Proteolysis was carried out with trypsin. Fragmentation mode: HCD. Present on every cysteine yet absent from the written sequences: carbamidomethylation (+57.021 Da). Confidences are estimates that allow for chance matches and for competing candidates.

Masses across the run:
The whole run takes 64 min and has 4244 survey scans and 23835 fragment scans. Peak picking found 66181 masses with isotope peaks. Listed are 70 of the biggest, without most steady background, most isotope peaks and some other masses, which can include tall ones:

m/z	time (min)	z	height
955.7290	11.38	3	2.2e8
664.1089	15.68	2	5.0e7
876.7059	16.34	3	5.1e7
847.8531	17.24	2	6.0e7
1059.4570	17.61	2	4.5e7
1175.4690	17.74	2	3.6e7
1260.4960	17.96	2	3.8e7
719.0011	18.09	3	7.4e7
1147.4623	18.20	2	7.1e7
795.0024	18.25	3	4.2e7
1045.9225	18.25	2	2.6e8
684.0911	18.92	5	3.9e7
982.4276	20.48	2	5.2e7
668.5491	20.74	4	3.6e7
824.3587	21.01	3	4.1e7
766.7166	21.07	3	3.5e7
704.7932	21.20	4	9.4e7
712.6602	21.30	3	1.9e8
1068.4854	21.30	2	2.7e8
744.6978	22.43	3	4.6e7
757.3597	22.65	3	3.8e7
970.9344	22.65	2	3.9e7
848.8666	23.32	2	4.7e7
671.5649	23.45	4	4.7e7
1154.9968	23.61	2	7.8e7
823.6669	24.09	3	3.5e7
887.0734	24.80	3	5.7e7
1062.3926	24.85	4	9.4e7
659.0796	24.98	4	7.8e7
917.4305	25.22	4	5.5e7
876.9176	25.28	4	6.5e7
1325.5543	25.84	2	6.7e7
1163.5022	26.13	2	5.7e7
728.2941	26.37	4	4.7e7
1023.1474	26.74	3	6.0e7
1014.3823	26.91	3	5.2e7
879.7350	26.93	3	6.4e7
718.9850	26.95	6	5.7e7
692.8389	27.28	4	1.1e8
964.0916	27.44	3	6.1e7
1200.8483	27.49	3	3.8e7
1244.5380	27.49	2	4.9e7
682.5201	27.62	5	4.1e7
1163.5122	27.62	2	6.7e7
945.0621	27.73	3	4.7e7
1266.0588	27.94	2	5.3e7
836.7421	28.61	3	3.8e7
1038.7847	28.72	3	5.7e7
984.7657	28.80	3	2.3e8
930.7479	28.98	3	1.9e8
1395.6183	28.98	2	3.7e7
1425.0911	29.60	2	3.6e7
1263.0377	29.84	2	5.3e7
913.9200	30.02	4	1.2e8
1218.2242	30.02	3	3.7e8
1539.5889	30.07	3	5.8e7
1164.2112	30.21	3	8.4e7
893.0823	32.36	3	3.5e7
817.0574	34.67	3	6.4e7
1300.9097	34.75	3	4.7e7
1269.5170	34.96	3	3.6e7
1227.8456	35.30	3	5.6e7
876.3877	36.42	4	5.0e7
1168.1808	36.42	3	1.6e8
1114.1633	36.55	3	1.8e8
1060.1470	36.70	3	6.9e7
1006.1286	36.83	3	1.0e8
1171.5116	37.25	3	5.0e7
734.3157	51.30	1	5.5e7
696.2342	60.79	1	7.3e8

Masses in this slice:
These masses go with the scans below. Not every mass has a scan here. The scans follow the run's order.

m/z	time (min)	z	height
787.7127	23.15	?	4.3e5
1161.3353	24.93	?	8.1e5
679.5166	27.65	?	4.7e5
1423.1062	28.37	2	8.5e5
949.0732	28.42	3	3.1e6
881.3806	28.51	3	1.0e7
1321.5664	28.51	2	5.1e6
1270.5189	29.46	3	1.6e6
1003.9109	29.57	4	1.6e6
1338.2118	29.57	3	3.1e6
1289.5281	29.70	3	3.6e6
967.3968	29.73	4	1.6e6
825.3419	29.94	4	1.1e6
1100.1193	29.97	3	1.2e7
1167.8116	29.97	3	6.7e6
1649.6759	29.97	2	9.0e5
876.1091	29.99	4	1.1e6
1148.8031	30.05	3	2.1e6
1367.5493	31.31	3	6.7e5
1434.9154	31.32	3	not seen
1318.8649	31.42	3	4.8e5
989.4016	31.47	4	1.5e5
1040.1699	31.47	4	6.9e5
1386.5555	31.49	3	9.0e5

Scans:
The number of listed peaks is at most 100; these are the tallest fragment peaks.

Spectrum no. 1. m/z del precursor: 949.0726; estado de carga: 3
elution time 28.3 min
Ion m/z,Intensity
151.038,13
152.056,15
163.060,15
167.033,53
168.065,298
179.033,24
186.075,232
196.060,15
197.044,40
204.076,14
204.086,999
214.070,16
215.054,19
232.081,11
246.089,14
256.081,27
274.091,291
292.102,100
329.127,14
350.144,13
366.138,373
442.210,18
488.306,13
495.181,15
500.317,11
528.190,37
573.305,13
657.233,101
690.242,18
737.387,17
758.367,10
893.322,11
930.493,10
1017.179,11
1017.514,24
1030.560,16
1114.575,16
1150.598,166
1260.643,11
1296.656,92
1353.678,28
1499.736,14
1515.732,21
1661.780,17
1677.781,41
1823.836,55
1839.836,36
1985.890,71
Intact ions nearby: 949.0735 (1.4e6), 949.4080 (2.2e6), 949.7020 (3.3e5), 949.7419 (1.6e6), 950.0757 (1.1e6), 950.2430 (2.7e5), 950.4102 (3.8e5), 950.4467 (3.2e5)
Assignment: N(HexNAc4Hex4Fuc1NeuAc1)MTLLVEK - fairly high, 90%
Interpreted peaks: 204.09: ox HexNAc | 366.14: ox HexHexNAc | 168.07: ox HexNAc-2H2O | 274.09: ox NeuAc-H2O | 186.08: ox HexNAc-H2O | 1150.60: Y1 | 657.23: ox HexHexNAcNeuAc | 292.10: ox NeuAc | 1296.66: Y1+Fuc | 1677.78: Y4 | 528.19: ox Hex2HexNAc | 1839.84: Y5 | 1353.68: Y2 | 1515.73: Y3 | 442.21: b4-H2O | 329.13: b3-H2O | 1499.74: Y2+Fuc | 246.09: b2 | 488.31: y4 | 573.31: b5 | 758.37: Y3^2

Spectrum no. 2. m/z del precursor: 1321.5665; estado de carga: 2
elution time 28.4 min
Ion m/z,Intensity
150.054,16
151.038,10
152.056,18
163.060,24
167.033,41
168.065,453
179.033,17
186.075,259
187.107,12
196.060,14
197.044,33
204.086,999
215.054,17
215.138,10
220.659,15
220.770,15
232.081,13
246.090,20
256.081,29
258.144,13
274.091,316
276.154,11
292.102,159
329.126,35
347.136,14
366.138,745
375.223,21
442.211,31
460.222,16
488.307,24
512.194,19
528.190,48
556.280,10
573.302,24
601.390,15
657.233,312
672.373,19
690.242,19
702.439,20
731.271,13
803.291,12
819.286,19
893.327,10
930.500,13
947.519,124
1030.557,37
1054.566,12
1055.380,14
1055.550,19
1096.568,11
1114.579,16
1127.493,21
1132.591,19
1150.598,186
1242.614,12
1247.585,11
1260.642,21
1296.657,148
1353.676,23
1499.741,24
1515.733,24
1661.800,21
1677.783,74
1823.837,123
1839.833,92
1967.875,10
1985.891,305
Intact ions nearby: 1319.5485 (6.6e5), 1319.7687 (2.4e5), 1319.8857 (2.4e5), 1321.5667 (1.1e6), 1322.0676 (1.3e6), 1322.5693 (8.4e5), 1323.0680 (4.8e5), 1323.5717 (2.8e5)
Assignment: N(HexNAc3Hex4Fuc1NeuAc1)MTLLVEK - fairly high, 90%
Interpreted peaks: 204.09: ox HexNAc | 366.14: ox HexHexNAc | 168.07: ox HexNAc-2H2O | 274.09: ox NeuAc-H2O | 657.23: ox HexHexNAcNeuAc | 186.08: ox HexNAc-H2O | 1150.60: Y1 | 292.10: ox NeuAc | 1296.66: Y1+Fuc | 947.52: Y0 | 1839.83: Y5 | 1677.78: Y4 | 528.19: ox Hex2HexNAc | 329.13: b3-H2O | 442.21: b4-H2O | 573.30: b5 | 488.31: y4 | 1515.73: Y3 | 1499.74: Y2+Fuc | 1353.68: Y2 | 375.22: y3 | 702.44: y6 | 246.09: b2 | 672.37: b6 | 512.19: ox HexHexNAcFuc | 460.22: b4 | 601.39: y5 | 347.14: b3 | 258.14: y2-H2O | 276.15: y2 | 215.14: internal TL | 556.28: b5-NH3

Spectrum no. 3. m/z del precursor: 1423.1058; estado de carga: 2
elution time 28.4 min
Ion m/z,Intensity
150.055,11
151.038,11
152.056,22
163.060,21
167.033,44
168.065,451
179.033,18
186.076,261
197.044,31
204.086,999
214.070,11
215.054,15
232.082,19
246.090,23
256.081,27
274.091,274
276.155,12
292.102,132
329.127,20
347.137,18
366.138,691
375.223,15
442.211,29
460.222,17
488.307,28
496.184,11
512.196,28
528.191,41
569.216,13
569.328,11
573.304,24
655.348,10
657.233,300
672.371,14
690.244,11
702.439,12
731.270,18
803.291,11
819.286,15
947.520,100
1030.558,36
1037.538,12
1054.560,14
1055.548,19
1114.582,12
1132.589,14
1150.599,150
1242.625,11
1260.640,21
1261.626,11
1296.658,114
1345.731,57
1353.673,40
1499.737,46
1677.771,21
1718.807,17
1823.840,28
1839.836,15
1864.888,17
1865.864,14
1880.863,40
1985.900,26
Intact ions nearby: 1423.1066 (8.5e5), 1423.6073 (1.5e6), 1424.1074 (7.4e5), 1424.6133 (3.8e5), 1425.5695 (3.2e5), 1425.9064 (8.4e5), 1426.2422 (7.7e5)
Assignment: N(HexNAc4Hex4Fuc1NeuAc1)MTLLVEK - fairly high, 90%
Interpreted peaks: 204.09: ox HexNAc | 366.14: ox HexHexNAc | 168.07: ox HexNAc-2H2O | 657.23: ox HexHexNAcNeuAc | 274.09: ox NeuAc-H2O | 186.08: ox HexNAc-H2O | 1150.60: Y1 | 292.10: ox NeuAc | 1296.66: Y1+Fuc | 947.52: Y0 | 1499.74: Y2+Fuc | 528.19: ox Hex2HexNAc | 1353.67: Y2 | 442.21: b4-H2O | 512.20: ox HexHexNAcFuc | 488.31: y4 | 573.30: b5 | 246.09: b2 | 1677.77: Y4 | 329.13: b3-H2O | 347.14: b3 | 460.22: b4 | 375.22: y3 | 1839.84: Y5 | 672.37: b6 | 702.44: y6 | 276.16: y2 | 655.35: b6-NH3

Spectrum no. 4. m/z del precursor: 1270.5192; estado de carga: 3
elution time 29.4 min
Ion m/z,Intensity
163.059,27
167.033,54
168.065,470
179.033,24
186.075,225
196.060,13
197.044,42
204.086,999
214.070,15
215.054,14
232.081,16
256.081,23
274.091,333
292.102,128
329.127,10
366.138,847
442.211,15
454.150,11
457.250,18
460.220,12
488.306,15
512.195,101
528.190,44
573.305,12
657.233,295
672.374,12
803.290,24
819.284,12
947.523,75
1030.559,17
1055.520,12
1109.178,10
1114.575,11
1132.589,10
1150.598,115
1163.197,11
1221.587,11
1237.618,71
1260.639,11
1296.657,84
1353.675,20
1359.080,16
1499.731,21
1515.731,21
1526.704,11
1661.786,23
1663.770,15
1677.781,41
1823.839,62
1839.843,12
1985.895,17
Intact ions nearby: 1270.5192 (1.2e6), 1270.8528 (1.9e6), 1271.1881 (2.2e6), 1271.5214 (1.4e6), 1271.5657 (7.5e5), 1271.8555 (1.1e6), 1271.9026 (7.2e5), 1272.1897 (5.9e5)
Assignment: NMTLLVEK carrying about 2862 Da of N-glycan of unsettled composition - fairly high, 90%
Interpreted peaks: 204.09: ox HexNAc | 366.14: ox HexHexNAc | 168.07: ox HexNAc-2H2O | 274.09: ox NeuAc-H2O | 657.23: ox HexHexNAcNeuAc | 186.08: ox HexNAc-H2O | 292.10: ox NeuAc | 1150.60: Y1 | 512.20: ox HexHexNAcFuc | 1296.66: Y1+Fuc | 947.52: Y0 | 528.19: ox Hex2HexNAc | 1677.78: Y4 | 1515.73: Y3 | 1499.73: Y2+Fuc | 1353.68: Y2 | 442.21: b4-H2O | 488.31: y4 | 460.22: b4 | 573.31: b5 | 1839.84: Y5 | 672.37: b6 | 329.13: b3-H2O

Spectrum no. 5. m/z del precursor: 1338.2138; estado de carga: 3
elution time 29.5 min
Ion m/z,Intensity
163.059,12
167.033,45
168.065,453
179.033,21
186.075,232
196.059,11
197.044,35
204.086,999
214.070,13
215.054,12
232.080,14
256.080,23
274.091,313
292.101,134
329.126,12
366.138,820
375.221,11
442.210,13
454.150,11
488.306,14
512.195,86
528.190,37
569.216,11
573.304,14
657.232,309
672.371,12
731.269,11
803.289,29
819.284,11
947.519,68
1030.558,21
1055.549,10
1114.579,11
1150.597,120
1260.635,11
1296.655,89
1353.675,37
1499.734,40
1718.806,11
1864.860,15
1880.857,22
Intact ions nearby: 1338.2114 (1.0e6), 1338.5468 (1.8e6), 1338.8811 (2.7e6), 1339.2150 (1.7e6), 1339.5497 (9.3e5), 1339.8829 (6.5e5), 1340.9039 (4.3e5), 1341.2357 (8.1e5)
Assignment: NMTLLVEK with an N-glycan of about 3065 Da, composition not settled - fairly high, 90%
Interpreted peaks: 204.09: ox HexNAc | 366.14: ox HexHexNAc | 168.07: ox HexNAc-2H2O | 274.09: ox NeuAc-H2O | 657.23: ox HexHexNAcNeuAc | 186.08: ox HexNAc-H2O | 292.10: ox NeuAc | 1150.60: Y1 | 1296.66: Y1+Fuc | 512.20: ox HexHexNAcFuc | 947.52: Y0 | 1499.73: Y2+Fuc | 528.19: ox Hex2HexNAc | 1353.68: Y2 | 488.31: y4 | 573.30: b5 | 442.21: b4-H2O | 329.13: b3-H2O | 672.37: b6 | 375.22: y3

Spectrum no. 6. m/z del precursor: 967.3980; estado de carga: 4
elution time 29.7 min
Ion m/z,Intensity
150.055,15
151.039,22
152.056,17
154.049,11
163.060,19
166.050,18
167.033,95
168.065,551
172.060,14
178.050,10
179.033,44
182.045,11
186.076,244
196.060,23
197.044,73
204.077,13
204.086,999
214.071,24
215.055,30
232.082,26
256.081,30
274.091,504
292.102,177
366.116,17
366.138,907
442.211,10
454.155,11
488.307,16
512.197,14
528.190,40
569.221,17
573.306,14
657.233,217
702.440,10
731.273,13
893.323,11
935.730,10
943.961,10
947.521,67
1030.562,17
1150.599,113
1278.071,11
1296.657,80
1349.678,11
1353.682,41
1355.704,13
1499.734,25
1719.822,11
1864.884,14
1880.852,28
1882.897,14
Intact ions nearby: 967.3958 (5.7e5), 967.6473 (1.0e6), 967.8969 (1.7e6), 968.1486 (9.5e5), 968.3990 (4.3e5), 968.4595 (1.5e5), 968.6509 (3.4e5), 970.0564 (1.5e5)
Assignment: N(HexNAc6Hex6Fuc1NeuAc2)MTLLVEK - fairly high, 90%
Interpreted peaks: 204.09: ox HexNAc | 366.14: ox HexHexNAc | 168.07: ox HexNAc-2H2O | 274.09: ox NeuAc-H2O | 186.08: ox HexNAc-H2O | 657.23: ox HexHexNAcNeuAc | 292.10: ox NeuAc | 1150.60: Y1 | 1296.66: Y1+Fuc | 947.52: Y0 | 1353.68: Y2 | 528.19: ox Hex2HexNAc | 1499.73: Y2+Fuc | 488.31: y4 | 573.31: b5 | 512.20: ox HexHexNAcFuc | 442.21: b4-H2O | 702.44: y6

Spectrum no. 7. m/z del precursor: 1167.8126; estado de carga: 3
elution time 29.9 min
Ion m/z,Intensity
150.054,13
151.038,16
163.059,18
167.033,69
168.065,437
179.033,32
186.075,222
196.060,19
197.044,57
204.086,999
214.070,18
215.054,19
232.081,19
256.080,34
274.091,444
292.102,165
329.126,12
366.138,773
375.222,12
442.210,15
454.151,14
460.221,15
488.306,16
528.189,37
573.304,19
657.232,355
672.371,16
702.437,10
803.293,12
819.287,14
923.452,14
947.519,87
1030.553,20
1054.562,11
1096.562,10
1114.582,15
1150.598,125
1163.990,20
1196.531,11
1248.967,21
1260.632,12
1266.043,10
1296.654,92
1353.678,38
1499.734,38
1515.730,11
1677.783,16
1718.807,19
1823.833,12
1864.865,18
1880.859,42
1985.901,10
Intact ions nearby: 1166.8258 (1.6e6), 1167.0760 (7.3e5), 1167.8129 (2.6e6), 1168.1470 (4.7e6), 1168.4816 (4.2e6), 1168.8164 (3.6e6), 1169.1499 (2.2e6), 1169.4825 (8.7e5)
Assignment: N(HexNAc5Hex5Fuc1NeuAc2)MTLLVEK - fairly high, 90%
Interpreted peaks: 204.09: ox HexNAc | 366.14: ox HexHexNAc | 274.09: ox NeuAc-H2O | 168.07: ox HexNAc-2H2O | 657.23: ox HexHexNAcNeuAc | 186.08: ox HexNAc-H2O | 292.10: ox NeuAc | 1150.60: Y1 | 1296.65: Y1+Fuc | 947.52: Y0 | 1353.68: Y2 | 1499.73: Y2+Fuc | 528.19: ox Hex2HexNAc | 573.30: b5 | 488.31: y4 | 1677.78: Y4 | 672.37: b6 | 442.21: b4-H2O | 460.22: b4 | 329.13: b3-H2O | 375.22: y3 | 1515.73: Y3 | 702.44: y6

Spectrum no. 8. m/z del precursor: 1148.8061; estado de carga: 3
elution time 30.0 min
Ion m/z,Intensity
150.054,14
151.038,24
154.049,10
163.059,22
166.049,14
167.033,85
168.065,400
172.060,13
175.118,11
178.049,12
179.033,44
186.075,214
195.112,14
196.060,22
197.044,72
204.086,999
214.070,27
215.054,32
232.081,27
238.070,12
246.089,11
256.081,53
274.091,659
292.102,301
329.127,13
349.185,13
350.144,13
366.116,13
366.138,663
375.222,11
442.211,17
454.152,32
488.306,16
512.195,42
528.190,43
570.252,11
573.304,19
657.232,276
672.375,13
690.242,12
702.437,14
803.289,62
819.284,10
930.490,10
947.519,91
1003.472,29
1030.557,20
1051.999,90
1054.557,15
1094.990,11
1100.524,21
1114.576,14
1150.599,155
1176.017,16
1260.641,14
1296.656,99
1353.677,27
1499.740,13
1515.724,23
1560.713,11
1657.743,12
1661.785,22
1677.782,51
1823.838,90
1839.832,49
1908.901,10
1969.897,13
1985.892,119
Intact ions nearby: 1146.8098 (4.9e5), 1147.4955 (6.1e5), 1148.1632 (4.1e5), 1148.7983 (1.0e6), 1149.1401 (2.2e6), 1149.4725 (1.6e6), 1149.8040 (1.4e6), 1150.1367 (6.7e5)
Assignment: NMTLLVEK, glycosylated (about 2497 Da of glycan, composition uncertain) - fairly high, 90%
Interpreted peaks: 204.09: ox HexNAc | 366.14: ox HexHexNAc | 274.09: ox NeuAc-H2O | 168.07: ox HexNAc-2H2O | 292.10: ox NeuAc | 657.23: ox HexHexNAcNeuAc | 186.08: ox HexNAc-H2O | 1150.60: Y1 | 1296.66: Y1+Fuc | 947.52: Y0 | 1677.78: Y4 | 1839.83: Y5 | 528.19: ox Hex2HexNAc | 512.20: ox HexHexNAcFuc | 1353.68: Y2 | 1515.72: Y3 | 573.30: b5 | 442.21: b4-H2O | 488.31: y4 | 702.44: y6 | 672.38: b6 | 329.13: b3-H2O | 1499.74: Y2+Fuc | 375.22: y3 | 246.09: b2

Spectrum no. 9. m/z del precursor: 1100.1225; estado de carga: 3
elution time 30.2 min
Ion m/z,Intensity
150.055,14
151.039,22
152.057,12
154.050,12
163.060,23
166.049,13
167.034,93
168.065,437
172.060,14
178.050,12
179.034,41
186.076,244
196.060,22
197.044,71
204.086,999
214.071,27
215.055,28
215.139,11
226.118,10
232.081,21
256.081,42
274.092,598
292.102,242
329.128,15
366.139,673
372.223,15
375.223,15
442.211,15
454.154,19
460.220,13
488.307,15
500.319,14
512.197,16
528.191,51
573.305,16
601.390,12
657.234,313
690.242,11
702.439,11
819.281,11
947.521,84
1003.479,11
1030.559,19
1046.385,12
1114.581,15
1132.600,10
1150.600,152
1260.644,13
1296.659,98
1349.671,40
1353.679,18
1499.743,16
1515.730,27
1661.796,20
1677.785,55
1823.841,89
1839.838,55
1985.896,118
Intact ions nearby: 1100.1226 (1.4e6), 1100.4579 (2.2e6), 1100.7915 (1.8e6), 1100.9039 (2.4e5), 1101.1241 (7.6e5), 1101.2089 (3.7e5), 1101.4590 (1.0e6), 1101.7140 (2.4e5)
Assignment: N(HexNAc4Hex5Fuc1NeuAc2)MTLLVEK - fairly high, 90%
Interpreted peaks: 204.09: ox HexNAc | 366.14: ox HexHexNAc | 274.09: ox NeuAc-H2O | 168.07: ox HexNAc-2H2O | 657.23: ox HexHexNAcNeuAc | 186.08: ox HexNAc-H2O | 292.10: ox NeuAc | 1150.60: Y1 | 1296.66: Y1+Fuc | 947.52: Y0 | 1677.79: Y4 | 1839.84: Y5 | 528.19: ox Hex2HexNAc | 1515.73: Y3 | 1353.68: Y2 | 573.31: b5 | 1499.74: Y2+Fuc | 512.20: ox HexHexNAcFuc | 329.13: b3-H2O | 442.21: b4-H2O | 375.22: y3 | 488.31: y4 | 460.22: b4 | 601.39: y5 | 702.44: y6 | 215.14: internal TL

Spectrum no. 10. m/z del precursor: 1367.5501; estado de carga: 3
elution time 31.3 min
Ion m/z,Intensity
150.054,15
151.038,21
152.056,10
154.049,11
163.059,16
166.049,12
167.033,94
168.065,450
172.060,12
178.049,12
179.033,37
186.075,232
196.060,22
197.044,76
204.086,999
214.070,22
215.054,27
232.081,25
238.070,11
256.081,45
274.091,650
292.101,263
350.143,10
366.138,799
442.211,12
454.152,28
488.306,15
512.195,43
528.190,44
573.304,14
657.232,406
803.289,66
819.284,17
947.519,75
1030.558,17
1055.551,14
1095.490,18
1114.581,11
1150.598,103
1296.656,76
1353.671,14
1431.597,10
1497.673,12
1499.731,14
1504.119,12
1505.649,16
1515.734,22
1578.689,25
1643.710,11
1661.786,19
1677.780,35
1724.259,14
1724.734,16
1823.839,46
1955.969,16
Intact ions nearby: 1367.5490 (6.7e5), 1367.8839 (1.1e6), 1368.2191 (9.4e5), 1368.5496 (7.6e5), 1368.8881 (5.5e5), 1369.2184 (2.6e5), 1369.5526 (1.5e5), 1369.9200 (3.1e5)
Assignment: NMTLLVEK plus an N-glycan near 3153 Da; its composition is open - fairly high, 90%
Interpreted peaks: 204.09: ox HexNAc | 366.14: ox HexHexNAc | 274.09: ox NeuAc-H2O | 168.07: ox HexNAc-2H2O | 657.23: ox HexHexNAcNeuAc | 292.10: ox NeuAc | 186.08: ox HexNAc-H2O | 1150.60: Y1 | 1296.66: Y1+Fuc | 947.52: Y0 | 528.19: ox Hex2HexNAc | 512.20: ox HexHexNAcFuc | 1677.78: Y4 | 1515.73: Y3 | 488.31: y4 | 1499.73: Y2+Fuc | 573.30: b5 | 1353.67: Y2 | 442.21: b4-H2O

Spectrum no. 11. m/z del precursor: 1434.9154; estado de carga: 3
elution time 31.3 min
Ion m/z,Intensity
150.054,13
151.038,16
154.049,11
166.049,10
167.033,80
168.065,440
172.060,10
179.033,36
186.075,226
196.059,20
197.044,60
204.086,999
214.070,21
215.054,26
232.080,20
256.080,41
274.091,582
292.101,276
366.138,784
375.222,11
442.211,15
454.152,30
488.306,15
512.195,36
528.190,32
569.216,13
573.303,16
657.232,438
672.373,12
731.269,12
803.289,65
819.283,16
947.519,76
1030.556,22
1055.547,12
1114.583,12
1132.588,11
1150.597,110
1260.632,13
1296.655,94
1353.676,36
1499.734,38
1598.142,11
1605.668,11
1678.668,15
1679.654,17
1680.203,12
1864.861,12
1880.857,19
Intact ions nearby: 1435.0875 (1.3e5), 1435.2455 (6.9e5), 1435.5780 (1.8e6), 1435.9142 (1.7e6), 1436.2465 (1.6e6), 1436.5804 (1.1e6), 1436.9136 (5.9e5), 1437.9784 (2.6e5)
Assignment: NMTLLVEK carrying about 3355 Da of N-glycan of unsettled composition - fairly high, 90%
Interpreted peaks: 204.09: ox HexNAc | 366.14: ox HexHexNAc | 274.09: ox NeuAc-H2O | 168.07: ox HexNAc-2H2O | 657.23: ox HexHexNAcNeuAc | 292.10: ox NeuAc | 186.08: ox HexNAc-H2O | 1150.60: Y1 | 947.52: Y0 | 1353.68: Y2 | 528.19: ox Hex2HexNAc | 573.30: b5 | 488.31: y4 | 442.21: b4-H2O | 672.37: b6 | 375.22: y3

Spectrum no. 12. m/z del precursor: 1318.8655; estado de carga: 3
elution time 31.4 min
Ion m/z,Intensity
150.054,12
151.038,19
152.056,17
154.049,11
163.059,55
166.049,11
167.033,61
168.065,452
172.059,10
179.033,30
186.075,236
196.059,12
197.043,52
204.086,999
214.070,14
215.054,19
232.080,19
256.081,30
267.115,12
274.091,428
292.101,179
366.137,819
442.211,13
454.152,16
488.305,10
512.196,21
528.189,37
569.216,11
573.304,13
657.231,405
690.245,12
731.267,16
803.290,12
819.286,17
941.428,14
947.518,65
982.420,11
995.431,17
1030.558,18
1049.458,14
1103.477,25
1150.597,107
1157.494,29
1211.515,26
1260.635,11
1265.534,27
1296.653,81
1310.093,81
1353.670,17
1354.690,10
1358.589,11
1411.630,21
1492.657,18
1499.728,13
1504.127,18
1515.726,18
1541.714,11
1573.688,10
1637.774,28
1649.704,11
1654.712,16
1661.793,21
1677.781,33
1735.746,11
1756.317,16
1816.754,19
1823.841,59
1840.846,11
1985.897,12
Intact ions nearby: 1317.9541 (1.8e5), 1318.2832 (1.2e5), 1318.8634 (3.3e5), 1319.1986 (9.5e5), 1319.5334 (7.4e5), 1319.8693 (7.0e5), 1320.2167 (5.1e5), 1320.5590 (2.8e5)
Assignment: N(HexNAc5Hex6Fuc1NeuAc3)MTLLVEK - fairly high, 90%
Interpreted peaks: 204.09: ox HexNAc | 366.14: ox HexHexNAc | 168.07: ox HexNAc-2H2O | 274.09: ox NeuAc-H2O | 657.23: ox HexHexNAcNeuAc | 186.08: ox HexNAc-H2O | 292.10: ox NeuAc | 1150.60: Y1 | 1296.65: Y1+Fuc | 947.52: Y0 | 528.19: ox Hex2HexNAc | 1677.78: Y4 | 512.20: ox HexHexNAcFuc | 1515.73: Y3 | 1353.67: Y2 | 1499.73: Y2+Fuc | 573.30: b5 | 442.21: b4-H2O | 488.31: y4

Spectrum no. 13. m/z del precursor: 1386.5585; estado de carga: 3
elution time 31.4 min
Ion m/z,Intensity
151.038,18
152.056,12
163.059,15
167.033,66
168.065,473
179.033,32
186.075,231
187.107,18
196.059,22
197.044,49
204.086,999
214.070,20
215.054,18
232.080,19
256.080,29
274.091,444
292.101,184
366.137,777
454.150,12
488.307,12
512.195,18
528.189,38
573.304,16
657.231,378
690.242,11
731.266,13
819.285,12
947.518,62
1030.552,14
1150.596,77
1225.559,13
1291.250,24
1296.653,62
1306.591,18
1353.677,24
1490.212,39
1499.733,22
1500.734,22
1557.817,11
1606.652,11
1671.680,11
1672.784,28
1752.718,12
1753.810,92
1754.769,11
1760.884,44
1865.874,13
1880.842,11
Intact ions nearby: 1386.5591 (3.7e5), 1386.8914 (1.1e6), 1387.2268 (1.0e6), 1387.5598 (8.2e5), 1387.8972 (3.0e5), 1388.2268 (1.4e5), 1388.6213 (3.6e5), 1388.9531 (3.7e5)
Assignment: N(HexNAc6Hex6Fuc1NeuAc3)MTLLVEK - fairly high, 90%
Interpreted peaks: 204.09: ox HexNAc | 366.14: ox HexHexNAc | 168.07: ox HexNAc-2H2O | 274.09: ox NeuAc-H2O | 657.23: ox HexHexNAcNeuAc | 186.08: ox HexNAc-H2O | 292.10: ox NeuAc | 1150.60: Y1 | 947.52: Y0 | 1296.65: Y1+Fuc | 528.19: ox Hex2HexNAc | 1353.68: Y2 | 1500.73: Y2+Fuc 13C | 1499.73: Y2+Fuc | 512.20: ox HexHexNAcFuc | 573.30: b5 | 488.31: y4

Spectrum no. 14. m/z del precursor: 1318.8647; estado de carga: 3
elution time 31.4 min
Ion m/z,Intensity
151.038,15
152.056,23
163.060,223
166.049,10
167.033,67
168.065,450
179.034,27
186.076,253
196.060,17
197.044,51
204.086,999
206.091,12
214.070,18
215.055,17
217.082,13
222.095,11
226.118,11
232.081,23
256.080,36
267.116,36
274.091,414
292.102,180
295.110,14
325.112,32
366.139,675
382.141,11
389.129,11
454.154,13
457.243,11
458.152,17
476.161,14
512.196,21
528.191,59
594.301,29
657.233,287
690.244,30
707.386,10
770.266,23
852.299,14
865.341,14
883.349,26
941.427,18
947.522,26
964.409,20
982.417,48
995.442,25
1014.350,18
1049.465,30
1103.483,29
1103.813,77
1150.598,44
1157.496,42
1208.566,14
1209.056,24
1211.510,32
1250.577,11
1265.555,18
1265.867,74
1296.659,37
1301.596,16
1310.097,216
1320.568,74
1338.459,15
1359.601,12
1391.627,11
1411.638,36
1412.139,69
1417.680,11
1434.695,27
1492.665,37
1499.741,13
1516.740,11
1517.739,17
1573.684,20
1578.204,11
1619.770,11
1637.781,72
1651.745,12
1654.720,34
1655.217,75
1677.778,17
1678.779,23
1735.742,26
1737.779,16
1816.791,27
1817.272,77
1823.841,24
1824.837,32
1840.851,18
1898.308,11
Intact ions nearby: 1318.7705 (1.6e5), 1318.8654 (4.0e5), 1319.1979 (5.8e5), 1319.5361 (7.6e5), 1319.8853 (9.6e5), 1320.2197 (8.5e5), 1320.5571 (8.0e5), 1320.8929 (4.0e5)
Assignment: unidentified

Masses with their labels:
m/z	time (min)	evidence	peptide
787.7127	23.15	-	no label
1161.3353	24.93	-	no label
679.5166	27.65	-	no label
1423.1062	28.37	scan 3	N(HexNAc4Hex4Fuc1NeuAc1)MTLLVEK
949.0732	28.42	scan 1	N(HexNAc4Hex4Fuc1NeuAc1)MTLLVEK
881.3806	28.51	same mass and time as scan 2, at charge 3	N(HexNAc3Hex4Fuc1NeuAc1)MTLLVEK
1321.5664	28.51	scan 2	N(HexNAc3Hex4Fuc1NeuAc1)MTLLVEK
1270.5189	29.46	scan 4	NMTLLVEK plus an N-glycan near 2862 Da; its composition is open
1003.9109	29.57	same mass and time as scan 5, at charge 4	NMTLLVEK plus an N-glycan near 3065 Da; its composition is open
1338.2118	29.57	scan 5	NMTLLVEK plus an N-glycan near 3065 Da; its composition is open
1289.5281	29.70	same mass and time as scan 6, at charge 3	N(HexNAc6Hex6Fuc1NeuAc2)MTLLVEK
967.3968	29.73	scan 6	N(HexNAc6Hex6Fuc1NeuAc2)MTLLVEK
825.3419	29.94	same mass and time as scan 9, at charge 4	N(HexNAc4Hex5Fuc1NeuAc2)MTLLVEK
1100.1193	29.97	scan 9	N(HexNAc4Hex5Fuc1NeuAc2)MTLLVEK
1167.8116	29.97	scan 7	N(HexNAc5Hex5Fuc1NeuAc2)MTLLVEK
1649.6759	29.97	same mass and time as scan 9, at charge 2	N(HexNAc4Hex5Fuc1NeuAc2)MTLLVEK
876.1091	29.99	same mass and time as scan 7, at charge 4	N(HexNAc5Hex5Fuc1NeuAc2)MTLLVEK
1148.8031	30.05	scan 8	NMTLLVEK with an N-glycan of about 2497 Da, composition not settled
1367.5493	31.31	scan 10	NMTLLVEK plus an N-glycan near 3153 Da; its composition is open
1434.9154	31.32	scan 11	NMTLLVEK, glycosylated (about 3355 Da of glycan, composition uncertain)
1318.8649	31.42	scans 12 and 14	N(HexNAc5Hex6Fuc1NeuAc3)MTLLVEK
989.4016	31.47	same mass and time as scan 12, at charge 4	N(HexNAc5Hex6Fuc1NeuAc3)MTLLVEK
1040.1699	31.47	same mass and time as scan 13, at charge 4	N(HexNAc6Hex6Fuc1NeuAc3)MTLLVEK
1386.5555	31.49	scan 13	N(HexNAc6Hex6Fuc1NeuAc3)MTLLVEK